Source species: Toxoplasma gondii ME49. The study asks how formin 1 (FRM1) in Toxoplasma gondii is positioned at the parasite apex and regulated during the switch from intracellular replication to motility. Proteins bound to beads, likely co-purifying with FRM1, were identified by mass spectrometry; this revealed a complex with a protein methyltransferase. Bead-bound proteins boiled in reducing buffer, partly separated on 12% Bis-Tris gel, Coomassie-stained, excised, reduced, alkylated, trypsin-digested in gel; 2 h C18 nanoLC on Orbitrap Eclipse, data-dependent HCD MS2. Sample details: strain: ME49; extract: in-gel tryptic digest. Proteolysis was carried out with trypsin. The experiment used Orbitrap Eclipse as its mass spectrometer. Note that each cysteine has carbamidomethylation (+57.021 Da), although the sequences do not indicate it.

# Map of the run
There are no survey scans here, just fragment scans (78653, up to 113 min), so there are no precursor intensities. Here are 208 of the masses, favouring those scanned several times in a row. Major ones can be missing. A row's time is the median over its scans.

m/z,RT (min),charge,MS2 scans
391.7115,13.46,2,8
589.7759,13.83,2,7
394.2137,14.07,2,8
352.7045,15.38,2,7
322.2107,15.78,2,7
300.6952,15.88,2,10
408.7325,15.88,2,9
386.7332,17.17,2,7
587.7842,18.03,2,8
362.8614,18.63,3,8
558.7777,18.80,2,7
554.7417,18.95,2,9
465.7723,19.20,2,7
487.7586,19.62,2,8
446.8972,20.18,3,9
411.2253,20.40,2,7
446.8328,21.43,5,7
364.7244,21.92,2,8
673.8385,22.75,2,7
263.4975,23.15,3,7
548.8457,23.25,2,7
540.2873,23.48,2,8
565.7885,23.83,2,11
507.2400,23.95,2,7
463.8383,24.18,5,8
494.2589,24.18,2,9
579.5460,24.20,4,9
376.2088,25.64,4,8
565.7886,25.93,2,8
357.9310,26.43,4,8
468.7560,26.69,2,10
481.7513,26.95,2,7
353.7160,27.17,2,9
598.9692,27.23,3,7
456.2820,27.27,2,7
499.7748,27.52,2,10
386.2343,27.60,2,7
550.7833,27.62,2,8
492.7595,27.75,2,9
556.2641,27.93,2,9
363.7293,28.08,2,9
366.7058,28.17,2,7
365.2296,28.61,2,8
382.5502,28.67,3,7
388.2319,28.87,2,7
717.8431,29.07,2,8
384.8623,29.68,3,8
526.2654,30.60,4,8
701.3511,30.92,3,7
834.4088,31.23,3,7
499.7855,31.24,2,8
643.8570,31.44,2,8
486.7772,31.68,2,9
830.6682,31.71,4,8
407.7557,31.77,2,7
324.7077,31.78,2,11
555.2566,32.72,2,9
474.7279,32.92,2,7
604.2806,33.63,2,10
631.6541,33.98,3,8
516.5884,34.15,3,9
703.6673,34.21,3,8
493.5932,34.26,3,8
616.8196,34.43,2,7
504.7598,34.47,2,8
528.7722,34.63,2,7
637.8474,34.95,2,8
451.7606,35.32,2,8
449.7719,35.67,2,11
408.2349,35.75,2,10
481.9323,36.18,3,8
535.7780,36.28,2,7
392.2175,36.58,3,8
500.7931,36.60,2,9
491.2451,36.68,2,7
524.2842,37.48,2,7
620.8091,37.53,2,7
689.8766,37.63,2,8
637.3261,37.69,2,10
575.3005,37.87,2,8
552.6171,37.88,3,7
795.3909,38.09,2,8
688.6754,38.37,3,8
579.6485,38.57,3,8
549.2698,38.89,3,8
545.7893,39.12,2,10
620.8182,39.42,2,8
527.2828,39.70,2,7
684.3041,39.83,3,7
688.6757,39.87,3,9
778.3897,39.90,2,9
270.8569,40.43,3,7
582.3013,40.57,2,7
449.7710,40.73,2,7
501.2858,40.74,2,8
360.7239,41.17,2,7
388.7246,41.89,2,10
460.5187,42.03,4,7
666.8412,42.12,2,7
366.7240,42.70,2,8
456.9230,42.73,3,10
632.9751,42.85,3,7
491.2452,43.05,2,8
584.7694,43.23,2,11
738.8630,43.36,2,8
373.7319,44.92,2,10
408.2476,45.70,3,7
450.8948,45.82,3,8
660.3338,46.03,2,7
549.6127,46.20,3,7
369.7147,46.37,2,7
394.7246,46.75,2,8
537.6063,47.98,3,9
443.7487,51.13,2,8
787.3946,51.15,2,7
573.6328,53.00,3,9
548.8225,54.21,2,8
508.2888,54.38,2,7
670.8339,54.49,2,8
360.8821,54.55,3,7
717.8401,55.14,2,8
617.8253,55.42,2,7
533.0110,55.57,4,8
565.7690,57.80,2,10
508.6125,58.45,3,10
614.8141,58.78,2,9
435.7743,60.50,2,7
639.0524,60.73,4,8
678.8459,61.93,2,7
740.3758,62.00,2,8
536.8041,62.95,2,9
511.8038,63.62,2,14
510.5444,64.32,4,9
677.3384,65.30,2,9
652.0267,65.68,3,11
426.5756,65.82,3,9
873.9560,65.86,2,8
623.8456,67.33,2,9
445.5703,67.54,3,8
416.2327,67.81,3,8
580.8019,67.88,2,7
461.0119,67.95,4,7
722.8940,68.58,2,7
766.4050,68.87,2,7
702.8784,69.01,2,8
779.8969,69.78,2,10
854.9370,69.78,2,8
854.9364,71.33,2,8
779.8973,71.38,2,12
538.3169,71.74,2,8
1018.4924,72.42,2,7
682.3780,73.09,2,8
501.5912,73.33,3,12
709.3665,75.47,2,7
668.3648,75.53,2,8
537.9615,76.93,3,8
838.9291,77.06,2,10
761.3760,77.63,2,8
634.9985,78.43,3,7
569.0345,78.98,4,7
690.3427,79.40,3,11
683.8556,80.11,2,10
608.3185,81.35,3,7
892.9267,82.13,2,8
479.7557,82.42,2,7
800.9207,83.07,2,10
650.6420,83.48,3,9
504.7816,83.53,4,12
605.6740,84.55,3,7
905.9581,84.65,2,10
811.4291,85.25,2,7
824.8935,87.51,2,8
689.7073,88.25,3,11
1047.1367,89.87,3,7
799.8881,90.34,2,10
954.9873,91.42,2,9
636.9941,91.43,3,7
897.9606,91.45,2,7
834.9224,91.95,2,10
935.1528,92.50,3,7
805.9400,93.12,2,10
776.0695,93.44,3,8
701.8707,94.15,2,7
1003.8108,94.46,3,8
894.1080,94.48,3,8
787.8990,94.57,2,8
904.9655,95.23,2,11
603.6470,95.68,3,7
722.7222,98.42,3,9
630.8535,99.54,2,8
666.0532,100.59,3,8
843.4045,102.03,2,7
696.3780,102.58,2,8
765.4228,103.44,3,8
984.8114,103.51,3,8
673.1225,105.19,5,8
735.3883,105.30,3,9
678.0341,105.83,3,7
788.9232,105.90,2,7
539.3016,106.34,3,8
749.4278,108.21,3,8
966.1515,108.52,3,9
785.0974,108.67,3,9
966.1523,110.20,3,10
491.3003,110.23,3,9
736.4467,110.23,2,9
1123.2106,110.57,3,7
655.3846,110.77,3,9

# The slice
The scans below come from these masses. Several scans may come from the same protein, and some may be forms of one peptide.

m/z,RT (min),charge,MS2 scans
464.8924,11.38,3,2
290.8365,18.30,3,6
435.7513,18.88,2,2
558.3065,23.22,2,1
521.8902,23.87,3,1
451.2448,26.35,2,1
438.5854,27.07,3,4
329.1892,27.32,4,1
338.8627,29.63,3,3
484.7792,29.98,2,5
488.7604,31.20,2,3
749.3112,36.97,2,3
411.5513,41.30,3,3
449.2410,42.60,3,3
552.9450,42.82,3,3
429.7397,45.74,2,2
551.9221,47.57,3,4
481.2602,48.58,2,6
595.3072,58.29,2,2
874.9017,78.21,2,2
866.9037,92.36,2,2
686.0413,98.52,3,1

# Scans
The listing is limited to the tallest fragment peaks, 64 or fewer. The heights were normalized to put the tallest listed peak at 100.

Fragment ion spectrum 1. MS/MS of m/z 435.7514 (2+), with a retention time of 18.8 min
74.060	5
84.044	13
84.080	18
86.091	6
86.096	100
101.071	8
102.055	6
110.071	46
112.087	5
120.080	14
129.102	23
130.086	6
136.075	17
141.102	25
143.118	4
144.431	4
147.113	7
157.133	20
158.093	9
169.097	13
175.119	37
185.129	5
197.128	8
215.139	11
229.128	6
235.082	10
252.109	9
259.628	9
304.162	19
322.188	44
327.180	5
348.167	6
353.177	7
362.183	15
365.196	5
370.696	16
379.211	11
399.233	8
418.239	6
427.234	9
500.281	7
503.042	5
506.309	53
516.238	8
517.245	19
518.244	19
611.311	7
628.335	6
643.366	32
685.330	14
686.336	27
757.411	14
Assigned peaks: y1+ +R at 175.12; y2+ +F at 322.19; y4+ +AL at 506.31; y5+ +H at 643.37; y6+ +N at 757.41; y6++ at 379.21; b3+ +INH at 365.20; y1-NH3+ at 158.09; y3-NH3+ at 418.24; y6-NH3++ at 370.70; b3-NH3+ at 348.17; p-NH3++ at 427.23; int(AL-CO) at 157.13; int(AL) at 185.13; int(NH) at 252.11; imm L/I at 86.10; imm H at 110.07; imm R-NH3 at 112.09; imm F at 120.08
Interpretation: INHALFR [99%]
Protein: Succinate dehydrogenase [ubiquinone] iron-sulfur subunit, mitochondrial (TGME49_215280, A0A125YH79)

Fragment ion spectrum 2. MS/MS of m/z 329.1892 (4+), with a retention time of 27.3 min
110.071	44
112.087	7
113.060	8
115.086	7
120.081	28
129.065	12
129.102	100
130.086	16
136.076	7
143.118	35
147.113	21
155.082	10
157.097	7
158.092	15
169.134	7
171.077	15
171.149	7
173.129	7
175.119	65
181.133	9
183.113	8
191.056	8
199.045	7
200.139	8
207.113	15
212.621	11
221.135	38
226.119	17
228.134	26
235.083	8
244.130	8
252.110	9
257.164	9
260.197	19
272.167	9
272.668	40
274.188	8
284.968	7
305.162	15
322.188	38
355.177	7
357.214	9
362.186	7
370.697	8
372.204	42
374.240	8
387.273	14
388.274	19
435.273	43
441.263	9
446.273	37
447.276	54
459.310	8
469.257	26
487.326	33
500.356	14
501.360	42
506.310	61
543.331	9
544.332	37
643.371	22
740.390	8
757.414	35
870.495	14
Against scan 1, the neutral mass is about 443.24 Da heavier. Shared peaks include scan 1's y1+, y2+, y4+, y5+ and y6+.
Assigned peaks: y1+ +R at 175.12; y2+ +F at 322.19; y3+ +L at 435.27; y4+ +A at 506.31; y5+ +H at 643.37; y6+ +N at 757.41; y7+ +I at 870.50; y1-NH3+ at 158.09; y2-NH3+ at 305.16; y6-NH3+ at 740.39; y6-NH3++ at 370.70; b2-H2O+ at 183.11; a2+ at 173.13; int(DKI) at 357.21; int(HALF) at 469.26; imm H at 110.07; imm R-NH3 at 112.09; imm F at 120.08
Interpretation: VTDKINHALFR [99%]
Protein: Succinate dehydrogenase [ubiquinone] iron-sulfur subunit, mitochondrial (TGME49_215280, A0A125YH79)

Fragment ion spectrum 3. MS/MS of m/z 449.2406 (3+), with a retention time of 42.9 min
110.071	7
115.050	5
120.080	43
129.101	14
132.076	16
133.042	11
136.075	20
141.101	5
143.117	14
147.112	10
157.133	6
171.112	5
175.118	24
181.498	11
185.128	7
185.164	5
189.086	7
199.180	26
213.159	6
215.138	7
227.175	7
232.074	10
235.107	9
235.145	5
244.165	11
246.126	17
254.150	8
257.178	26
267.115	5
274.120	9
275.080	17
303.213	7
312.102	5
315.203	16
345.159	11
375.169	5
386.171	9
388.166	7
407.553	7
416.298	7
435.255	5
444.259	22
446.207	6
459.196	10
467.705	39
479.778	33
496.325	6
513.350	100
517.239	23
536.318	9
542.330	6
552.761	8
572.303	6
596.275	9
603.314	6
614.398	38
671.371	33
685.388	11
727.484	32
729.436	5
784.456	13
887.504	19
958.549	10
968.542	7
Assigned peaks: y1+ +R at 175.12; y2+ +K at 303.21; y3+ +I at 416.30; y4+ +P at 513.35; y4++ at 257.18; y5+ +T at 614.40; y6+ +L at 727.48; y7+ +C at 887.50; y7++ at 444.26; y8+ +A at 958.55; y8++ at 479.78; y9++ +L at 536.32; b2+ +NC at 275.08; b3+ +L at 388.17; b4+ +A at 459.20; y4-NH3+ at 496.33; y7-H2O++ at 435.26; int(LA-CO) at 157.13; int(LA) at 185.13; int(LT) at 215.14; int(AC) at 232.07; int(CL-CO) at 246.13; int(CL) at 274.12; int(CLA) at 345.16; int(CLT) at 375.17; int(ACLT) at 446.21; imm C(cam) at 133.04
Interpretation: NCLACLTPIKR [99%]
Protein: Succinate dehydrogenase [ubiquinone] iron-sulfur subunit, mitochondrial (TGME49_215280, A0A125YH79)
Further peaks fit a co-eluting peptide: LLELNPAK (2+, m/z 449.27): y1+ at 147.11; b2+ at 227.18; y3+ at 315.20; y5+ at 542.33; y6+ at 671.37; y7+ at 784.46

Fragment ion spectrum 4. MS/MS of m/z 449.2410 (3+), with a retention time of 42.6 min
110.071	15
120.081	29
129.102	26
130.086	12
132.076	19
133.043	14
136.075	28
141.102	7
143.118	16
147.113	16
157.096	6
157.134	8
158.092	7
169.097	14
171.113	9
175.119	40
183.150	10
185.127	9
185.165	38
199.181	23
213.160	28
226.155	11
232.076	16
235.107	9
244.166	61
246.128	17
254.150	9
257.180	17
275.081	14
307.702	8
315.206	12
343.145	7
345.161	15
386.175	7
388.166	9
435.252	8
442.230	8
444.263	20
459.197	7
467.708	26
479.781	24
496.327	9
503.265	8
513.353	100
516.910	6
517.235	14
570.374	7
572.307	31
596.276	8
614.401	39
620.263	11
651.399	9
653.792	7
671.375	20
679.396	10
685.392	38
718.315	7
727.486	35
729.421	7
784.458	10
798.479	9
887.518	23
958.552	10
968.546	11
Same precursor as scan 3 and at about the same time. Shared peaks include scan 3's y4+, y4++, y5+, y6+, y7+, y7++, y8+ and y8++.
Assigned peaks: y1+ +R at 175.12; y4+ +PIK at 513.35; y4++ at 257.18; y5+ +T at 614.40; y5++ at 307.70; y6+ +L at 727.49; y7+ +C at 887.52; y7++ at 444.26; y8+ +A at 958.55; y8++ at 479.78; b2+ +NC at 275.08; b3+ +L at 388.17; y1-NH3+ at 158.09; y4-NH3+ at 496.33; y7-H2O++ at 435.25; int(CLA) at 345.16; imm C(cam) at 133.04
Interpretation: NCLACLTPIKR [99%]
Protein: Succinate dehydrogenase [ubiquinone] iron-sulfur subunit, mitochondrial (TGME49_215280, A0A125YH79)

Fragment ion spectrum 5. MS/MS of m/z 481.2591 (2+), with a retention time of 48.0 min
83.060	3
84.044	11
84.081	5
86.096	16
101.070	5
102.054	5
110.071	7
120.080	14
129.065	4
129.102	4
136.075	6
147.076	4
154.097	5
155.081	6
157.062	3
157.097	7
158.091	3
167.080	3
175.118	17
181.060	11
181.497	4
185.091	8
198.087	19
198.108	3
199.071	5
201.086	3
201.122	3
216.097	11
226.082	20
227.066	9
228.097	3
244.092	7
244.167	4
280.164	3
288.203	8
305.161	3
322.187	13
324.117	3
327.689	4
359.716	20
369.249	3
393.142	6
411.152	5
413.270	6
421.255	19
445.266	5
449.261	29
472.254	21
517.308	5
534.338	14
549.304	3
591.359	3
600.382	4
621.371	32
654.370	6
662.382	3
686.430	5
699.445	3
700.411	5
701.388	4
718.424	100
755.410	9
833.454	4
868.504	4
Assigned peaks: y1+ +R at 175.12; y2+ +F at 322.19; y3+ +V at 421.26; y4+ +L at 534.34; y5+ +S at 621.37; y6+ +P at 718.42; y6++ at 359.72; y7+ +D at 833.45; b2+ +QD at 244.09; y1-NH3+ at 158.09; y2-NH3+ at 305.16; y4-NH3+ at 517.31; y6-H2O+ at 700.41; b2-H2O+ at 226.08; b2-NH3+ at 227.07; b3-NH3+ at 324.12; b4-NH3+ at 411.15; a1+ at 101.07; a2+ at 216.10; p-H2O++ at 472.25; int(PS-CO) at 157.10; int(PS-H2O) at 167.08; int(PS) at 185.09; int(SL) at 201.12; imm Q-NH3 at 84.04; imm L/I at 86.10; imm F at 120.08
Interpretation: QDPSLVFR [99%]
Protein: Succinate dehydrogenase [ubiquinone] iron-sulfur subunit, mitochondrial (TGME49_215280, A0A125YH79)

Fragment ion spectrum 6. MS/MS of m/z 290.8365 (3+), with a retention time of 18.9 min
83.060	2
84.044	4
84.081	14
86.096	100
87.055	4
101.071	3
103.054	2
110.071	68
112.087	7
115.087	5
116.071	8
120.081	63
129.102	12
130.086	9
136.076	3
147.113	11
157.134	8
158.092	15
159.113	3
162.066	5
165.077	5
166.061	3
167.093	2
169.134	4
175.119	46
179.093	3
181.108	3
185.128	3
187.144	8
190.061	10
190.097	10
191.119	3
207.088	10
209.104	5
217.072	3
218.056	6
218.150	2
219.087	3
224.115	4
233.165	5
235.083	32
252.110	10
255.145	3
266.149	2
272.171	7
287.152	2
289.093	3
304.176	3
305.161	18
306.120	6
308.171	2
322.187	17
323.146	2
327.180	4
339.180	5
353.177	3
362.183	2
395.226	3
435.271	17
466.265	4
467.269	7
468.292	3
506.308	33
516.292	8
The same neutral mass as scan 1, at another charge and at about the same time. Recurring here: that scan's y1+, y2+ and y4+.
Assigned peaks: y1+ +R at 175.12; y2+ +F at 322.19; y3+ +L at 435.27; y4+ +A at 506.31; y1-NH3+ at 158.09; y2-H2O+ at 304.18; y2-NH3+ at 305.16; int(AL-CO) at 157.13; int(HA-CO) at 181.11; int(AL) at 185.13; int(HA) at 209.10; int(NH-CO) at 224.12; int(NH) at 252.11; int(NHA) at 323.15; imm L/I at 86.10; imm N at 87.06; imm H at 110.07; imm R-NH3 at 112.09; imm F at 120.08
Interpretation: INHALFR [90%]
Protein: Succinate dehydrogenase [ubiquinone] iron-sulfur subunit, mitochondrial (TGME49_215280, A0A125YH79)

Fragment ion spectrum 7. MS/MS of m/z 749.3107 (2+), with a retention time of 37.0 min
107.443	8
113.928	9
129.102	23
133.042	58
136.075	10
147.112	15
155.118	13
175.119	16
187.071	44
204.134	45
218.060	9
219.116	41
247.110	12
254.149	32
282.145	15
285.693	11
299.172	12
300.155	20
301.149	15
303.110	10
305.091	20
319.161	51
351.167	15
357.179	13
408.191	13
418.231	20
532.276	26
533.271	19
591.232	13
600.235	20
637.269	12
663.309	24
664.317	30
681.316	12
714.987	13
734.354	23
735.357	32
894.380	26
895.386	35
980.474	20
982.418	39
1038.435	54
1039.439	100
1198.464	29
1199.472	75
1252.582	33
Assigned peaks: y1+ +K at 147.11; y2+ +G at 204.13; y3+ +D at 319.16; y4+ +V at 418.23; y5+ +N at 532.28; y6+ +M at 663.31; y7+ +A at 734.35; y8+ +C at 894.38; y10+ +GS at 1038.44; y11+ +C at 1198.46; b2+ +EG at 187.07; b3+ +I at 300.16; y1-H2O+ at 129.10; y3-H2O+ at 301.15; b3-H2O+ at 282.15; int(CGS) at 305.09; imm C(cam) at 133.04
Interpretation: EGICGSCAMNVDGK [99%]
Protein: Succinate dehydrogenase [ubiquinone] iron-sulfur subunit, mitochondrial (TGME49_215280, A0A125YH79)

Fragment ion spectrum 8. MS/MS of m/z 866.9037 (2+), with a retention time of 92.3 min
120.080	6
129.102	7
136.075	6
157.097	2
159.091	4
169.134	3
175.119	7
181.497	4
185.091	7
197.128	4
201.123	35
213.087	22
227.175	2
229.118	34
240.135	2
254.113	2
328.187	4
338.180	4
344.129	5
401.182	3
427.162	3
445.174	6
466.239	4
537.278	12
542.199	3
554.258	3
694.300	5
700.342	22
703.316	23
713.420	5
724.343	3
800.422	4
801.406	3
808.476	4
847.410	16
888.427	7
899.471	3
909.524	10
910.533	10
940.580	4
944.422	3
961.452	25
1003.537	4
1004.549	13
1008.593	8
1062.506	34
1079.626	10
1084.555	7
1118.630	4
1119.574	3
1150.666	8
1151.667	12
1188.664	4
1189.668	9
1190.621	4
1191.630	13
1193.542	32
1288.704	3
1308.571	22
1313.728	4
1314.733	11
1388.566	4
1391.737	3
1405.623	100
Assigned peaks: y1+ +R at 175.12; y2+ +Y at 338.18; y3+ +Q at 466.24; y4+ +A at 537.28; y5+ +Y at 700.34; y6+ +F at 847.41; y7+ +N at 961.45; y8+ +T at 1062.51; y9+ +M at 1193.54; y10+ +D at 1308.57; y11+ +P at 1405.62; y11++ at 703.32; b2+ +DL at 229.12; b3+ +V at 328.19; y7-NH3+ at 944.42; a2+ at 201.12; int(VP-CO) at 169.13; int(PD-CO) at 185.09; int(VP) at 197.13; int(PD) at 213.09; int(PDM) at 344.13; int(PDMT) at 445.17; imm F at 120.08; imm Y at 136.08
Interpretation: DLVPDMTNFYAQYR [99%]
Protein: Succinate dehydrogenase [ubiquinone] iron-sulfur subunit, mitochondrial (TGME49_215280, A0A125YH79)

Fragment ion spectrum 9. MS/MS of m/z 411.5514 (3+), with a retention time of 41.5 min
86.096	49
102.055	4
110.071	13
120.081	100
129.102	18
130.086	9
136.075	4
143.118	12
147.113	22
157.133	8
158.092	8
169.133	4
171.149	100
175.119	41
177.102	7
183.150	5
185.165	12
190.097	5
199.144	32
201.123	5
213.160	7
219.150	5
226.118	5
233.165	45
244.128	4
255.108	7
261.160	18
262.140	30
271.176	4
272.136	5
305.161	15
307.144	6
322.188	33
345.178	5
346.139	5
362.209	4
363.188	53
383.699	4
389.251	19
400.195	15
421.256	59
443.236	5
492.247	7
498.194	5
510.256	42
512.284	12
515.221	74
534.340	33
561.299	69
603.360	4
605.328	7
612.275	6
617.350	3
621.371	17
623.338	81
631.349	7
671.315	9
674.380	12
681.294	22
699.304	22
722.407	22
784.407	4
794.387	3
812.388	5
Against scan 5, this peptide measures about 271.13 Da heavier. Shared peaks include scan 5's y1+, y2+, y3+, y4+ and y5+. Shifted by that mass: scan 5's b2+ to 515.22 (b4+ here).
Assigned peaks: y1+ +R at 175.12; y2+ +F at 322.19; y3+ +V at 421.26; y4+ +L at 534.34; y5+ +S at 621.37; b2+ +DR at 272.14; b3+ +Q at 400.20; b4+ +D at 515.22; b5+ +P at 612.28; b6+ +S at 699.30; b7+ +L at 812.39; y1-NH3+ at 158.09; y2-NH3+ at 305.16; y5-H2O+ at 603.36; b2-NH3+ at 255.11; b4-NH3+ at 498.19; b6-H2O+ at 681.29; a6+ at 671.32; int(LV-CO) at 185.17; int(SL) at 201.12; int(LV) at 213.16; imm L/I at 86.10; imm F at 120.08
Interpretation: DRQDPSLVFR [99%]
Protein: Succinate dehydrogenase [ubiquinone] iron-sulfur subunit, mitochondrial (TGME49_215280, A0A125YH79)
Further peaks fit a co-eluting peptide: VVLFTDK (2+, m/z 411.24): y1+ at 147.11; b2+ at 199.14; y2+ at 262.14; y3+ at 363.19; y4+ at 510.26; y5+ at 623.34; y6+ at 722.41

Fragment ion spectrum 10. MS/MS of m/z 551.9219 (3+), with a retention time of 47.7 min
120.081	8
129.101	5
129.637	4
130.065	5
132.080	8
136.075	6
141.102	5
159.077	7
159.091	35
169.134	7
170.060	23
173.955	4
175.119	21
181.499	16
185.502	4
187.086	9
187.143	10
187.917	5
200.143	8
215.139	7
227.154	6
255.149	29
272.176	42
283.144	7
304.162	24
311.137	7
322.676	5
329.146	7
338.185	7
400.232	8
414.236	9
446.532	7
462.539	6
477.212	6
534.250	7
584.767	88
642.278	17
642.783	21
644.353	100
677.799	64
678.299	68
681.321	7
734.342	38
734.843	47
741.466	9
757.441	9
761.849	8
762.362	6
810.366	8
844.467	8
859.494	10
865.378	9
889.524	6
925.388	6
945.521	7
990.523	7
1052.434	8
Assigned peaks: y1+ +R at 175.12; y2+ +E at 304.16; y4+ +TE at 534.25; y5+ +F at 681.32; y6+ +E at 810.37; y7+ +D at 925.39; y9++ +SR at 584.77; y10++ +D at 642.28; y11++ +A at 677.80; y12++ +I at 734.34; a2+ at 272.18; imm F at 120.08; imm W at 159.09; y10++ isotope at 642.78; y11++ isotope at 678.30; y12++ isotope at 734.84
Interpretation: WIADSRDEFTEER [99%]
Protein: Succinate dehydrogenase [ubiquinone] iron-sulfur subunit, mitochondrial (TGME49_215280, A0A125YH79)

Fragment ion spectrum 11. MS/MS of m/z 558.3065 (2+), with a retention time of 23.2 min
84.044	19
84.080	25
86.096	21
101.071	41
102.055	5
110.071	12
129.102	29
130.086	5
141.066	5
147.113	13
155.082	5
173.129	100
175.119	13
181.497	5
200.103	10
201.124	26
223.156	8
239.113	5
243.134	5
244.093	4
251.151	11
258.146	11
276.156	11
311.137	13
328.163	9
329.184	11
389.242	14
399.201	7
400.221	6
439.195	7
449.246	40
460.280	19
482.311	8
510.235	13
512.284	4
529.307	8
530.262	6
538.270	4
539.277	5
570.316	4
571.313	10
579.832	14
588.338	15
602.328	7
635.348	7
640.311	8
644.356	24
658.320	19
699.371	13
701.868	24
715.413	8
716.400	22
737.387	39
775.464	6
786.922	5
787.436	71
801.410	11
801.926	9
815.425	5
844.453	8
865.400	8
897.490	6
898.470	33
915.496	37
Assigned peaks: y1+ +K at 147.11; y2+ +E at 276.16; y3+ +L at 389.24; y4+ +A at 460.28; y5+ +Q at 588.34; y6+ +Q at 716.40; y7+ +A at 787.44; y8+ +Q at 915.50; b2+ +SL at 201.12; b3+ +Q at 329.18; b4+ +A at 400.22; y1-H2O+ at 129.10; y1-NH3+ at 130.09; y2-H2O+ at 258.15; y5-NH3+ at 571.31; y6-NH3+ at 699.37; y8-H2O+ at 897.49; y8-NH3+ at 898.47; y8-H2O++ at 449.25; a2+ at 173.13; int(QA) at 200.10; int(LE) at 243.13; int(QAQ) at 328.16; int(AQQA) at 399.20; imm E-H2O at 84.04; imm K-NH3 at 84.08; imm L/I at 86.10; imm Q at 101.07; imm E at 102.06
Interpretation: SLQAQQALEK [99%]
Protein: Succinate dehydrogenase [ubiquinone] iron-sulfur subunit, mitochondrial (TGME49_215280, A0A125YH79)

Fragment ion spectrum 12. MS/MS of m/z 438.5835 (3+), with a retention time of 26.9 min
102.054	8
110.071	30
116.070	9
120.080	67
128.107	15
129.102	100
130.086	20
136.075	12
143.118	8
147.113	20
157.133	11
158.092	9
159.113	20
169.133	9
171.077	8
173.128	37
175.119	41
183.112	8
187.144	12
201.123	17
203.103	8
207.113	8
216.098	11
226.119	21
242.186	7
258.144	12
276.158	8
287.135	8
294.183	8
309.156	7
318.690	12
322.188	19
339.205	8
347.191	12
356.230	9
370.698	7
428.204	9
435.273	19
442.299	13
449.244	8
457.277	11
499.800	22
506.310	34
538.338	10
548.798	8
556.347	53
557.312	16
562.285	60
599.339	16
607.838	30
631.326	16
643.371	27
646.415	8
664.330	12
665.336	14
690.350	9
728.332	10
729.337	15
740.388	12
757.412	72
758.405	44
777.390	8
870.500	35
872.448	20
The same neutral mass as scan 2, at another charge and at about the same time. Recurring here: scan 2's y1+, y2+, y3+, y4+, y5+, y6+ and y7+.
Assigned peaks: y1+ +R at 175.12; y2+ +F at 322.19; y3+ +L at 435.27; y4+ +A at 506.31; y5+ +H at 643.37; y6+ +N at 757.41; y7+ +I at 870.50; y8++ +K at 499.80; y9++ +D at 557.31; y10++ +T at 607.84; b2+ +VT at 201.12; y1-NH3+ at 158.09; y6-NH3+ at 740.39; y6-NH3++ at 370.70; y9-NH3++ at 548.80; b2-H2O+ at 183.11; a2+ at 173.13; int(KI) at 242.19; int(KIN) at 356.23; imm H at 110.07; imm F at 120.08
Interpretation: VTDKINHALFR [99%]
Protein: Succinate dehydrogenase [ubiquinone] iron-sulfur subunit, mitochondrial (TGME49_215280, A0A125YH79)
Further peaks fit a co-eluting peptide: VTLKNPVTNAEK (3+, m/z 438.59): y1+ at 147.11; y2+ at 276.16; y3+ at 347.19; b5+ at 556.35; y5+ at 562.29; y7+ at 758.41; y8+ at 872.45

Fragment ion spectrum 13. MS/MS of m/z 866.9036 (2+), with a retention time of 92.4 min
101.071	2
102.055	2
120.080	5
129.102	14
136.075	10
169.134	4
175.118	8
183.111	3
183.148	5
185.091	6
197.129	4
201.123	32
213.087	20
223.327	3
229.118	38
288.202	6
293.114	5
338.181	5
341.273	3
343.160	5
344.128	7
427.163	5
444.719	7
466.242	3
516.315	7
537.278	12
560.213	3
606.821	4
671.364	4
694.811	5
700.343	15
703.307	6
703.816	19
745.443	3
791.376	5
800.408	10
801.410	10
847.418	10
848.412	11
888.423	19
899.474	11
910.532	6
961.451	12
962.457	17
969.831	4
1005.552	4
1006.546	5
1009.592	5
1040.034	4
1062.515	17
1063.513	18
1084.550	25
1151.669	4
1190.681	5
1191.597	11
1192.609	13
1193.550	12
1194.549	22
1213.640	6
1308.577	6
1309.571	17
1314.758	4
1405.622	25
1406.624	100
Same precursor as scan 8 and at about the same time. Recurring here: scan 8's y5+, y6+, y7+, y8+, y9+, y10+, y11+ and y11++.
Assigned peaks: y1+ +R at 175.12; y2+ +Y at 338.18; y3+ +Q at 466.24; y4+ +A at 537.28; y5+ +Y at 700.34; y6+ +F at 847.42; y7+ +N at 961.45; y8+ +T at 1062.52; y9+ +M at 1193.55; y10+ +D at 1308.58; y11+ +P at 1405.62; y11++ at 703.31; b2+ +DL at 229.12; y11-NH3++ at 694.81; a2+ at 201.12; int(PDM) at 344.13; imm Q at 101.07; imm F at 120.08; imm Y at 136.08; y8+ isotope at 1063.51
Interpretation: DLVPDMTNFYAQYR [99%]
Protein: Succinate dehydrogenase [ubiquinone] iron-sulfur subunit, mitochondrial (TGME49_215280, A0A125YH79)

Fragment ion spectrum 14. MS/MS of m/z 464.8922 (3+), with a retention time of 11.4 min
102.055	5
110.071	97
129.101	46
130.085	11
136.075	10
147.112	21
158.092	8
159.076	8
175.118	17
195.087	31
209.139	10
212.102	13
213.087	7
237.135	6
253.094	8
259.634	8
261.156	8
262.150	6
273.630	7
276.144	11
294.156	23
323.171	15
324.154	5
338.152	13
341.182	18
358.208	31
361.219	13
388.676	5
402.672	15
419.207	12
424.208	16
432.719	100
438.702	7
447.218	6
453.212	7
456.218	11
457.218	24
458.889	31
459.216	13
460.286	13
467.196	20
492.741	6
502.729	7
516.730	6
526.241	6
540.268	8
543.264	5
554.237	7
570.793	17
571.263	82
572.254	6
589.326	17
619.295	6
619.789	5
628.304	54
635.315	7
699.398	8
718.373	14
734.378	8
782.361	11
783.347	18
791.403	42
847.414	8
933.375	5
Assigned peaks: y1+ +R at 175.12; y2+ +S at 262.15; y3+ +V at 361.22; y4+ +V at 460.29; y5+ +E at 589.33; y6+ +E at 718.37; y7+ +E at 847.41; y7++ at 424.21; y8++ +H at 492.74; y9++ +R at 570.79; y10++ +D at 628.30; y10+++ at 419.21; b2+ +HD at 253.09; b4++ +RH at 273.63; b5++ +E at 338.15; b6++ +E at 402.67; b7+ +E at 933.38; b7++ at 467.20; b8++ +V at 516.73; y1-NH3+ at 158.09; y10-H2O++ at 619.30; y10-NH3++ at 619.79; p-H2O+++ at 458.89; p-NH3+++ at 459.22; imm E at 102.06; imm H at 110.07
Interpretation: HDRHEEEVVSR [99%]
Protein: Succinate dehydrogenase [ubiquinone] iron-sulfur subunit, mitochondrial (TGME49_215280, A0A125YH79)

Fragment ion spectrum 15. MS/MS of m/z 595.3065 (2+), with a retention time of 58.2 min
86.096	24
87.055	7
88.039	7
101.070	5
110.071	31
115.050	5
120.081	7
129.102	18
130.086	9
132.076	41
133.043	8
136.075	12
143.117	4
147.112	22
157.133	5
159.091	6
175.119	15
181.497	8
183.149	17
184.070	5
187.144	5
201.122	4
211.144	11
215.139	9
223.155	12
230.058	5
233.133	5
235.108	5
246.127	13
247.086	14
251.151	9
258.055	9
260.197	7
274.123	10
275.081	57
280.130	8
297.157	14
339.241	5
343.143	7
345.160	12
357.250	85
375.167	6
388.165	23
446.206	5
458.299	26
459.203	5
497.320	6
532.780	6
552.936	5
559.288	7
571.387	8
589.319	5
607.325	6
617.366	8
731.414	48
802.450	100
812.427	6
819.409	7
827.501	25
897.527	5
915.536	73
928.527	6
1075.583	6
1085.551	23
Relative to scan 3, the neutral mass is about 156.10 Da lighter. The peaks in common include scan 3's b2+, b3+ and b4+. Shifted by that mass: scan 3's y2+ to 147.11 (y1+ here), y3+ to 260.20 (y2+ here), y4+ to 357.25 (y3+ here), y5+ to 458.30 (y4+ here), y6+ to 571.39 (y5+ here).
Assigned peaks: y1+ +K at 147.11; y2+ +I at 260.20; y3+ +P at 357.25; y4+ +T at 458.30; y5+ +L at 571.39; y6+ +C at 731.41; y7+ +A at 802.45; y8+ +L at 915.54; b2+ +NC at 275.08; b3+ +L at 388.17; b4+ +A at 459.20; y1-H2O+ at 129.10; y1-NH3+ at 130.09; y3-H2O+ at 339.24; y8-H2O+ at 897.53; b2-NH3+ at 258.06; a1+ at 87.06; a2+ at 247.09; int(PI-CO) at 183.15; int(LT-CO) at 187.14; int(PI) at 211.14; int(LT) at 215.14; int(CL-CO) at 246.13; int(CL) at 274.12; int(CLA) at 345.16; int(ACLT) at 446.21; imm L/I at 86.10; imm C(cam) at 133.04
Interpretation: NCLACLTPIK [99%]
Protein: Succinate dehydrogenase [ubiquinone] iron-sulfur subunit, mitochondrial (TGME49_215280, A0A125YH79)

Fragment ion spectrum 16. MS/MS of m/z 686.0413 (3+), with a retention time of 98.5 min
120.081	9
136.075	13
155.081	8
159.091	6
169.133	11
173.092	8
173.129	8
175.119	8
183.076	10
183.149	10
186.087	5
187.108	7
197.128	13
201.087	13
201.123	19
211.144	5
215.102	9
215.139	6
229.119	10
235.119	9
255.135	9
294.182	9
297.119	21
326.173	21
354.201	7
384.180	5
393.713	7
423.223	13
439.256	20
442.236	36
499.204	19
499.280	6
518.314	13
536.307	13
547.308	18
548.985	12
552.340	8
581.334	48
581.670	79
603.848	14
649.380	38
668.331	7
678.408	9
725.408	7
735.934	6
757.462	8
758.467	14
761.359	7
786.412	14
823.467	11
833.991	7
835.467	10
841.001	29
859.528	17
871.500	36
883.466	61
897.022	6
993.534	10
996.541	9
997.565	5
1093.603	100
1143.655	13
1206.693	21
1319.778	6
Assigned peaks: y1+ +R at 175.12; y4+ +MVL at 518.31; y6+ +HM at 786.41; y6++ at 393.71; y7+ +P at 883.47; y7++ at 442.24; y8+ +L at 996.54; y9+ +P at 1093.60; y9++ at 547.31; y10+ +L at 1206.69; y10++ at 603.85; y11+ +I at 1319.78; y15++ at 871.50; y15+++ at 581.33; b2+ +EA at 201.09; b2-H2O+ at 183.08; b3-H2O+ at 297.12; a2+ at 173.09; int(PPV) at 294.18; int(PVE) at 326.17; int(PPVE) at 423.22; int(PVEI) at 439.26; int(PPVEI) at 536.31; int(PVEIL) at 552.34; y15+++ isotope at 581.67
Interpretation: EANPPVEILPLPHMMVLR [99%]
Protein: Succinate dehydrogenase [ubiquinone] iron-sulfur subunit, mitochondrial (TGME49_215280, A0A125YH79)

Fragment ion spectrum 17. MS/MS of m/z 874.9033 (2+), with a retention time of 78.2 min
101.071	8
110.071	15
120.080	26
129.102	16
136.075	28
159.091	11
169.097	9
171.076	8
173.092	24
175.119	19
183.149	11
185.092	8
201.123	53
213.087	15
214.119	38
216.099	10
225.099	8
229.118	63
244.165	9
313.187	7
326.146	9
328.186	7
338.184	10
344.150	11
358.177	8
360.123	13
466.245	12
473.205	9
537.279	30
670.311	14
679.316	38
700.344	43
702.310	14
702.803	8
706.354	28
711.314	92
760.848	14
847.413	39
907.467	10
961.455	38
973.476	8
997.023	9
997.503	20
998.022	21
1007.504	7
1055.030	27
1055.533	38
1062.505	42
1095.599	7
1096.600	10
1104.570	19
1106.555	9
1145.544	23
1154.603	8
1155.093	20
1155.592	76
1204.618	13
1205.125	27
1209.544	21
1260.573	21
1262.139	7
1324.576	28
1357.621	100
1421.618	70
Against scan 8, this peptide measures about 16.00 Da heavier. The peaks in common include that scan's y1+, y2+, y3+, y4+, y5+, y6+, y7+ and y8+. Shifted by that mass, divided by the ion's charge: that scan's y9+ to 1209.54, y10+ to 1324.58, y11+ to 1421.62, y11++ to 711.31.
Assigned peaks: y1+ +R at 175.12; y2+ +Y at 338.18; y3+ +Q at 466.25; y4+ +A at 537.28; y5+ +Y at 700.34; y6+ +F at 847.41; y7+ +N at 961.46; y8+ +T at 1062.51; y9+ +M[Oxidation] at 1209.54; y10+ +D at 1324.58; y11+ +P at 1421.62; y11++ at 711.31; y12++ +V at 760.85; b2+ +DL at 229.12; b3+ +V at 328.19; y9-CH4SO+ at 1145.54; y10-CH4SO+ at 1260.57; y11-CH4SO+ at 1357.62; y11-CH4SO++ at 679.32; y11-H2O++ at 702.31; y11-NH3++ at 702.80; a2+ at 201.12; int(PD-CO) at 185.09; int(PD) at 213.09; int(TN) at 216.10; int(PDM[Oxidation]) at 360.12; imm Q at 101.07; imm F at 120.08; imm Y at 136.08
Interpretation: DLVPDM[Oxidation]TNFYAQYR [99%]
Protein: Succinate dehydrogenase [ubiquinone] iron-sulfur subunit, mitochondrial (TGME49_215280, A0A125YH79)

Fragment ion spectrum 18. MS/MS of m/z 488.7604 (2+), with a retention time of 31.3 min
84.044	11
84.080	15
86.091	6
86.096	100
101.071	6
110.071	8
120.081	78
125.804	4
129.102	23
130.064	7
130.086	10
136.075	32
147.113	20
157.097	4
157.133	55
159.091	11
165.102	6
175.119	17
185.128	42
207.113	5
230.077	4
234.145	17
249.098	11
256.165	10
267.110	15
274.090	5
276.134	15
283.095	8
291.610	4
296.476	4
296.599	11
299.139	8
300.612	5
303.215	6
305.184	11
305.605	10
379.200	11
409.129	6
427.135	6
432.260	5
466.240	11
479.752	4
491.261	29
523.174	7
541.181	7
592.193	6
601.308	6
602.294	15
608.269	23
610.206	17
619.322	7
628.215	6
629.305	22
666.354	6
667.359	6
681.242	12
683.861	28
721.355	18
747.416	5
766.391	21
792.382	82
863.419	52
Assigned peaks: y1+ +K at 147.11; y3+ +TM at 379.20; y5+ +ND at 608.27; y6+ +I at 721.36; y7+ +A at 792.38; y8+ +A at 863.42; b2+ +LA at 185.13; b3+ +A at 256.17; y1-H2O+ at 129.10; y1-NH3+ at 130.09; a2+ at 157.13; p-H2O++ at 479.75; int(ND) at 230.08; imm K-NH3 at 84.08; imm L/I at 86.10
Interpretation: LAAINDTMK [99%]
Protein: Succinate dehydrogenase [ubiquinone] iron-sulfur subunit, mitochondrial (TGME49_215280, A0A125YH79)
Further peaks fit a co-eluting peptide: EHCNSAFQWASK (3+, m/z 488.88): y2+ at 234.15; b2+ at 267.11; y3+ at 305.18; b3+ at 427.14; y4+ at 491.26; b4+ at 541.18; y5+ at 619.32; b5+ at 628.22; y6+ at 766.39

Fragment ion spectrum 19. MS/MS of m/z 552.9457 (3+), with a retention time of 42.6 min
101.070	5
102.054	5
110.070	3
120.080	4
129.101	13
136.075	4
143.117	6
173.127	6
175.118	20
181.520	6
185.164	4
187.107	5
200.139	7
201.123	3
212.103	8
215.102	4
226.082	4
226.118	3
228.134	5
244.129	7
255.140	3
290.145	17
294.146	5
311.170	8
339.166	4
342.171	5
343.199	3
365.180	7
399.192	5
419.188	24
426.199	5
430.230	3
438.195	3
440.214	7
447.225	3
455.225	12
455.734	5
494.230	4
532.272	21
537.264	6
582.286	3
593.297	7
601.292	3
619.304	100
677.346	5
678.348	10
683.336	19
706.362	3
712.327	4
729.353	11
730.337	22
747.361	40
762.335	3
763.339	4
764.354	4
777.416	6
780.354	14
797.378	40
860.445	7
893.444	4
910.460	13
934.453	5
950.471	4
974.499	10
Assigned peaks: y1+ +R at 175.12; y2+ +D at 290.15; y3+ +E at 419.19; y4+ +I at 532.27; y5+ +S at 619.30; y6+ +Q at 747.36; y7+ +L at 860.45; b2+ +KD at 244.13; b4+ +PN at 455.23; b6+ +VE at 683.34; b6++ at 342.17; b7+ +N at 797.38; b7++ at 399.19; b8+ +L at 910.46; b8++ at 455.73; y5-H2O+ at 601.29; y6-H2O+ at 729.35; y6-NH3+ at 730.34; y6-H2O++ at 365.18; b2-H2O+ at 226.12; b4-NH3+ at 438.20; b5-NH3+ at 537.26; b7-NH3+ at 780.35; b8-NH3++ at 447.23; int(SI-CO) at 173.13; int(NL-CO) at 200.14; int(SI) at 201.12; int(PN) at 212.10; int(NL) at 228.13; int(PNV) at 311.17; int(DPNV) at 426.20; int(PNVE) at 440.21; imm Q at 101.07; imm E at 102.05
Interpretation: KDPNVENLQSIEDR [99%]
Protein: Succinate dehydrogenase [ubiquinone] iron-sulfur subunit, mitochondrial (TGME49_215280, A0A125YH79)

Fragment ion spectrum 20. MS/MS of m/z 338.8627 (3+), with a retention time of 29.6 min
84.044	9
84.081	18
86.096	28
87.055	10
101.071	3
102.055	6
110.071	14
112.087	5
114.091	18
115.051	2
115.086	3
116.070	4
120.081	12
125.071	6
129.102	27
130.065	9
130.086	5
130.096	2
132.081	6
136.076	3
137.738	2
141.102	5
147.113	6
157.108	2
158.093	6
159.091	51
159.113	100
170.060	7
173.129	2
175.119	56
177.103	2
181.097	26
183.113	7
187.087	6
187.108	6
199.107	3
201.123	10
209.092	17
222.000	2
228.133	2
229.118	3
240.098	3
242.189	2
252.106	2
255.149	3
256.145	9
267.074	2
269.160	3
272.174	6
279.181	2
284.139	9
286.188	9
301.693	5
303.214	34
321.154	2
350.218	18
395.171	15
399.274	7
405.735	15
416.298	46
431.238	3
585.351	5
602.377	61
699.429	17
Assigned peaks: y1+ +R at 175.12; y2+ +K at 303.21; y3+ +L at 416.30; y4+ +W at 602.38; y4++ at 301.69; y5+ +P at 699.43; y5++ at 350.22; b2+ +SV at 187.11; y1-H2O+ at 157.11; y1-NH3+ at 158.09; y2-NH3+ at 286.19; y3-NH3+ at 399.27; y4-NH3+ at 585.35; y6-H2O++ at 405.74; a2+ at 159.11; int(VE-CO) at 201.12; int(VE) at 229.12; int(LK) at 242.19; int(PW-CO) at 256.15; int(PW) at 284.14; imm E-H2O at 84.04; imm K-NH3 at 84.08; imm L/I at 86.10; imm E at 102.06; imm R-NH3 at 112.09; imm W at 159.09
Interpretation: SVEPWLKR [99%]
Protein: Succinate dehydrogenase [ubiquinone] iron-sulfur subunit, mitochondrial (TGME49_215280, A0A125YH79)

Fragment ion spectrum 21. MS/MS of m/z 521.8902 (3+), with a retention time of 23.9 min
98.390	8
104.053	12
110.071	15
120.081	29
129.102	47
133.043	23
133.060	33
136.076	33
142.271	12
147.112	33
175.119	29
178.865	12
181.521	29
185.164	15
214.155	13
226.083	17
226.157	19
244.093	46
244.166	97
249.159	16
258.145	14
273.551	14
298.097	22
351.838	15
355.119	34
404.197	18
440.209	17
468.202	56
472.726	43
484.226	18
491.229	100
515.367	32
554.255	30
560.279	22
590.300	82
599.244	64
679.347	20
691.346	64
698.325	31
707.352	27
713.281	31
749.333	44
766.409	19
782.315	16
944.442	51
Assigned peaks: y1+ +K at 147.11; y2+ +P at 244.17; y3+ +C at 404.20; y4+ +S at 491.23; y5+ +V at 590.30; y6+ +T at 691.35; b2+ +CH at 298.10; b3+ +G at 355.12; b4+ +I at 468.20; b5+ +M at 599.24; b6+ +N at 713.28; y1-H2O+ at 129.10; y2-H2O+ at 226.16; a1+ at 133.04; a4+ at 440.21; imm M at 104.05; imm H at 110.07
Interpretation: CHGIMNCTVSCPK [99%]
Protein: Succinate dehydrogenase [ubiquinone] iron-sulfur subunit, mitochondrial (TGME49_215280, A0A125YH79)

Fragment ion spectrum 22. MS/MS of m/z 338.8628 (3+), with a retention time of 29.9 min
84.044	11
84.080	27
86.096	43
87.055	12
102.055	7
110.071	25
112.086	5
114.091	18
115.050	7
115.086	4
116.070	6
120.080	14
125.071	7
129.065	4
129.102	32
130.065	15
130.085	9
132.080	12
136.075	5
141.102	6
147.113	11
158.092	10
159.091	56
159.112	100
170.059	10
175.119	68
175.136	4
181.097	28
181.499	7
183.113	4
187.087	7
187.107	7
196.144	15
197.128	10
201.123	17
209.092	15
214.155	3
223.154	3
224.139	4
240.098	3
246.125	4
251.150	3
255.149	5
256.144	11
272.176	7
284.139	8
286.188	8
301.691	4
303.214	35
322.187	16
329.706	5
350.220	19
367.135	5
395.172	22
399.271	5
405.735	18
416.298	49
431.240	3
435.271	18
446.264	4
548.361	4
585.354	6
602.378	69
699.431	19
Same precursor as scan 20 and at about the same time. Shared peaks include scan 20's b2+, y1+, y2+, y3+, y4+, y4++, y5+ and y5++.
Assigned peaks: y1+ +R at 175.12; y2+ +K at 303.21; y3+ +L at 416.30; y4+ +W at 602.38; y4++ at 301.69; y5+ +P at 699.43; y5++ at 350.22; b2+ +SV at 187.11; y1-NH3+ at 158.09; y2-NH3+ at 286.19; y3-NH3+ at 399.27; y4-NH3+ at 585.35; y6-H2O++ at 405.74; a2+ at 159.11; int(PW-CO) at 256.14; int(PW) at 284.14; imm E-H2O at 84.04; imm K-NH3 at 84.08; imm L/I at 86.10; imm E at 102.06; imm R-NH3 at 112.09; imm W at 159.09
Interpretation: SVEPWLKR [99%]
Protein: Succinate dehydrogenase [ubiquinone] iron-sulfur subunit, mitochondrial (TGME49_215280, A0A125YH79)

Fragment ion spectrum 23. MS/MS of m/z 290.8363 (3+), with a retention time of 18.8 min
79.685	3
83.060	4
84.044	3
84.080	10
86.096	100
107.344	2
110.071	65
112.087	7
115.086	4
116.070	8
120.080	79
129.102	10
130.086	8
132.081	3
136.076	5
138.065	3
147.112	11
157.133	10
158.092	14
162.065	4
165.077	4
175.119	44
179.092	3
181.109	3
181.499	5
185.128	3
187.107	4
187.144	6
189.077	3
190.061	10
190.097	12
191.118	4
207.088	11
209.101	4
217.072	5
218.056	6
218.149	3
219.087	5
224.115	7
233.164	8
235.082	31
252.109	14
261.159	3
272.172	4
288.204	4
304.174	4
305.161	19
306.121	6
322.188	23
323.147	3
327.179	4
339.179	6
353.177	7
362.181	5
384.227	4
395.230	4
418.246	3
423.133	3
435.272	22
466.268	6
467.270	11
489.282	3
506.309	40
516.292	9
Same precursor as scan 6 and at about the same time. Shared peaks include that scan's y1+, y2+, y3+ and y4+.
Assigned peaks: y1+ +R at 175.12; y2+ +F at 322.19; y3+ +L at 435.27; y4+ +A at 506.31; y1-NH3+ at 158.09; y2-NH3+ at 305.16; y3-NH3+ at 418.25; y4-NH3+ at 489.28; int(AL-CO) at 157.13; int(AL) at 185.13; int(NH-CO) at 224.12; int(LF-CO) at 233.16; int(NH) at 252.11; int(LF) at 261.16; int(NHA) at 323.15; imm L/I at 86.10; imm H at 110.07; imm R-NH3 at 112.09; imm F at 120.08
Interpretation: INHALFR [98%]
Protein: Succinate dehydrogenase [ubiquinone] iron-sulfur subunit, mitochondrial (TGME49_215280, A0A125YH79)

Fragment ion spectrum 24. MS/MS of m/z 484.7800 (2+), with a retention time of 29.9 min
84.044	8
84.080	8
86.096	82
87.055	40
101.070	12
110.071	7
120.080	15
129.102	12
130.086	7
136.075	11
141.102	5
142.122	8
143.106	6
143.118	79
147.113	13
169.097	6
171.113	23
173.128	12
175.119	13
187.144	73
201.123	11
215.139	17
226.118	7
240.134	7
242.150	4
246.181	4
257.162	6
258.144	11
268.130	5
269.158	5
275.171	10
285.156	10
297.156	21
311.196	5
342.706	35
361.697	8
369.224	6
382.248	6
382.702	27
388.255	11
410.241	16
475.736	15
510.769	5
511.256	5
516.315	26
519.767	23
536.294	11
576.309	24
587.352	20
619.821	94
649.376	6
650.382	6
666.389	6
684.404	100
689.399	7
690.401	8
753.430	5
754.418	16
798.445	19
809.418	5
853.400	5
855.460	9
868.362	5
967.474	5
Assigned peaks: y1+ +K at 147.11; y2+ +Q at 275.17; y3+ +I at 388.26; y5+ +GA at 516.32; y6+ +A at 587.35; y7+ +P at 684.40; y7++ at 342.71; y8+ +N at 798.45; b2+ +GL at 171.11; b3+ +N at 285.16; y1-H2O+ at 129.10; y1-NH3+ at 130.09; y2-NH3+ at 258.14; b3-NH3+ at 268.13; a2+ at 143.12; a3+ at 257.16; int(PA-CO) at 141.10; int(PA) at 169.10; int(PAG) at 226.12; int(IQ) at 242.15; int(PAGA) at 297.16; int(PAGAI) at 410.24; imm Q-NH3 at 84.04; imm K-NH3 at 84.08; imm L/I at 86.10; imm N at 87.06; imm Q at 101.07
Interpretation: GLNPAGAIQK [99%]
Protein: Succinate dehydrogenase [ubiquinone] iron-sulfur subunit, mitochondrial (TGME49_215280, A0A125YH79)

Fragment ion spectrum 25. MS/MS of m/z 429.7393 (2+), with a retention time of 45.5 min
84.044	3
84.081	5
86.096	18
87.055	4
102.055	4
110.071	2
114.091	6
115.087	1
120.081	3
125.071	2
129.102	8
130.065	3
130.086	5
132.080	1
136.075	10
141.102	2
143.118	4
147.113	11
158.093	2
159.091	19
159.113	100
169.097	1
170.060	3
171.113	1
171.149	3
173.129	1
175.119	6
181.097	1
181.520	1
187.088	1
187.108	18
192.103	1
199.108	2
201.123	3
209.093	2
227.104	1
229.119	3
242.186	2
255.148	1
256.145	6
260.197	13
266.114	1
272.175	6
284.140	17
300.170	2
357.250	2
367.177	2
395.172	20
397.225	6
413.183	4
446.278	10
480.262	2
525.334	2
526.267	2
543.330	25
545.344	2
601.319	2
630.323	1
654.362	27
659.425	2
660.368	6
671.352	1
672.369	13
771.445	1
Against scan 20, this peptide measures about 156.10 Da lighter. Recurring here: scan 20's b2+. Shifted by that mass: that scan's y2+ to 147.11 (y1+ here), y3+ to 260.20 (y2+ here), y4+ to 446.28 (y3+ here), y5+ to 543.33 (y4+ here).
Assigned peaks: y1+ +K at 147.11; y2+ +L at 260.20; y3+ +W at 446.28; y4+ +P at 543.33; y5+ +E at 672.37; y6+ +V at 771.45; b2+ +SV at 187.11; y1-H2O+ at 129.10; y1-NH3+ at 130.09; y2-H2O+ at 242.19; y5-H2O+ at 654.36; b2-H2O+ at 169.10; a2+ at 159.11; int(EP-CO) at 199.11; int(VE-CO) at 201.12; int(EP-H2O) at 209.09; int(EP) at 227.10; int(VE) at 229.12; int(PW-CO) at 256.15; int(WL-CO) at 272.18; int(PW) at 284.14; int(WL) at 300.17; int(EPW-H2O) at 395.17; int(PWL) at 397.23; int(EPW) at 413.18; int(EPWL) at 526.27; imm E-H2O at 84.04; imm K-NH3 at 84.08; imm L/I at 86.10; imm E at 102.06; imm W at 159.09
Interpretation: SVEPWLK [99%]
Protein: Succinate dehydrogenase [ubiquinone] iron-sulfur subunit, mitochondrial (TGME49_215280, A0A125YH79)

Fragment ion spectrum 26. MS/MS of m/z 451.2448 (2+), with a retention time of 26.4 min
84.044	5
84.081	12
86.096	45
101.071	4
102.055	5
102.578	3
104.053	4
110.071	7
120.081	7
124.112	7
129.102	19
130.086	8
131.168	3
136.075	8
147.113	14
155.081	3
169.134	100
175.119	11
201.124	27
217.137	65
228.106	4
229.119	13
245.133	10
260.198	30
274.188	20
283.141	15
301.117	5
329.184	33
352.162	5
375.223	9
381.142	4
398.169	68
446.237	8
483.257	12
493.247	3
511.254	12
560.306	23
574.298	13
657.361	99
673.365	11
Assigned peaks: y1+ +K at 147.11; y2+ +I at 260.20; y3+ +D at 375.22; y5+ +GQ at 560.31; y6+ +P at 657.36; y6++ at 329.18; b2+ +LM at 245.13; y1-H2O+ at 129.10; y1-NH3+ at 130.09; a2+ at 217.14; int(PG) at 155.08; int(DI-CO) at 201.12; int(DI) at 229.12; int(PGQ) at 283.14; int(GQD) at 301.12; int(PGQD) at 398.17; int(PGQDI) at 511.25; imm Q-NH3 at 84.04; imm K-NH3 at 84.08; imm L/I at 86.10; imm Q at 101.07; imm M at 104.05
Interpretation: LMPGQDIK [99%]
Protein: Succinate dehydrogenase [ubiquinone] iron-sulfur subunit, mitochondrial (TGME49_215280, A0A125YH79)

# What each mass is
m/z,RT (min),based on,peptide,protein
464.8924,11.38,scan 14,HDRHEEEVVSR,"Succinate dehydrogenase [ubiquinone] iron-sulfur subunit, mitochondrial (A0A125YH79)"
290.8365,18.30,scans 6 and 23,INHALFR,"Succinate dehydrogenase [ubiquinone] iron-sulfur subunit, mitochondrial (A0A125YH79)"
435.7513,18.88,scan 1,INHALFR,"Succinate dehydrogenase [ubiquinone] iron-sulfur subunit, mitochondrial (A0A125YH79)"
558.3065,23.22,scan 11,SLQAQQALEK,"Succinate dehydrogenase [ubiquinone] iron-sulfur subunit, mitochondrial (A0A125YH79)"
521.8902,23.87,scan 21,CHGIMNCTVSCPK,"Succinate dehydrogenase [ubiquinone] iron-sulfur subunit, mitochondrial (A0A125YH79)"
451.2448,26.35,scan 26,LMPGQDIK,"Succinate dehydrogenase [ubiquinone] iron-sulfur subunit, mitochondrial (A0A125YH79)"
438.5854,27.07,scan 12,VTDKINHALFR,"Succinate dehydrogenase [ubiquinone] iron-sulfur subunit, mitochondrial (A0A125YH79)"
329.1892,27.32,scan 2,VTDKINHALFR,"Succinate dehydrogenase [ubiquinone] iron-sulfur subunit, mitochondrial (A0A125YH79)"
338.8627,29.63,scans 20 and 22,SVEPWLKR,"Succinate dehydrogenase [ubiquinone] iron-sulfur subunit, mitochondrial (A0A125YH79)"
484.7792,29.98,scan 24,GLNPAGAIQK,"Succinate dehydrogenase [ubiquinone] iron-sulfur subunit, mitochondrial (A0A125YH79)"
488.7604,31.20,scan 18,LAAINDTMK,"Succinate dehydrogenase [ubiquinone] iron-sulfur subunit, mitochondrial (A0A125YH79)"
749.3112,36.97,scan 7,EGICGSCAMNVDGK,"Succinate dehydrogenase [ubiquinone] iron-sulfur subunit, mitochondrial (A0A125YH79)"
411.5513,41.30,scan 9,DRQDPSLVFR,"Succinate dehydrogenase [ubiquinone] iron-sulfur subunit, mitochondrial (A0A125YH79)"
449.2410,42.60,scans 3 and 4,NCLACLTPIKR,"Succinate dehydrogenase [ubiquinone] iron-sulfur subunit, mitochondrial (A0A125YH79)"
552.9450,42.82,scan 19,KDPNVENLQSIEDR,"Succinate dehydrogenase [ubiquinone] iron-sulfur subunit, mitochondrial (A0A125YH79)"
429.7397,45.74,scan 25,SVEPWLK,"Succinate dehydrogenase [ubiquinone] iron-sulfur subunit, mitochondrial (A0A125YH79)"
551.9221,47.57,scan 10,WIADSRDEFTEER,"Succinate dehydrogenase [ubiquinone] iron-sulfur subunit, mitochondrial (A0A125YH79)"
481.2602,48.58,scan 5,QDPSLVFR,"Succinate dehydrogenase [ubiquinone] iron-sulfur subunit, mitochondrial (A0A125YH79)"
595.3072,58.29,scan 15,NCLACLTPIK,"Succinate dehydrogenase [ubiquinone] iron-sulfur subunit, mitochondrial (A0A125YH79)"
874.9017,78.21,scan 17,DLVPDM[Oxidation]TNFYAQYR,"Succinate dehydrogenase [ubiquinone] iron-sulfur subunit, mitochondrial (A0A125YH79)"
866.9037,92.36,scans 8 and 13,DLVPDMTNFYAQYR,"Succinate dehydrogenase [ubiquinone] iron-sulfur subunit, mitochondrial (A0A125YH79)"
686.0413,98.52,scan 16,EANPPVEILPLPHMMVLR,"Succinate dehydrogenase [ubiquinone] iron-sulfur subunit, mitochondrial (A0A125YH79)"

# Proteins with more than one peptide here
- Scans 1, 2, 3, 4, 5, 6, 7, 8, 9, 10, 11, 12, 13, 14, 15, 16, 17, 18, 19, 20, 21, 22, 23, 24, 25 and 26: 19 peptides of Succinate dehydrogenase [ubiquinone] iron-sulfur subunit, mitochondrial (TGME49_215280, A0A125YH79). These scans cover residues 83-92, 97-121, 131-200, 205-218, 259-280, 284-306 and 321-330 of its 342 residues.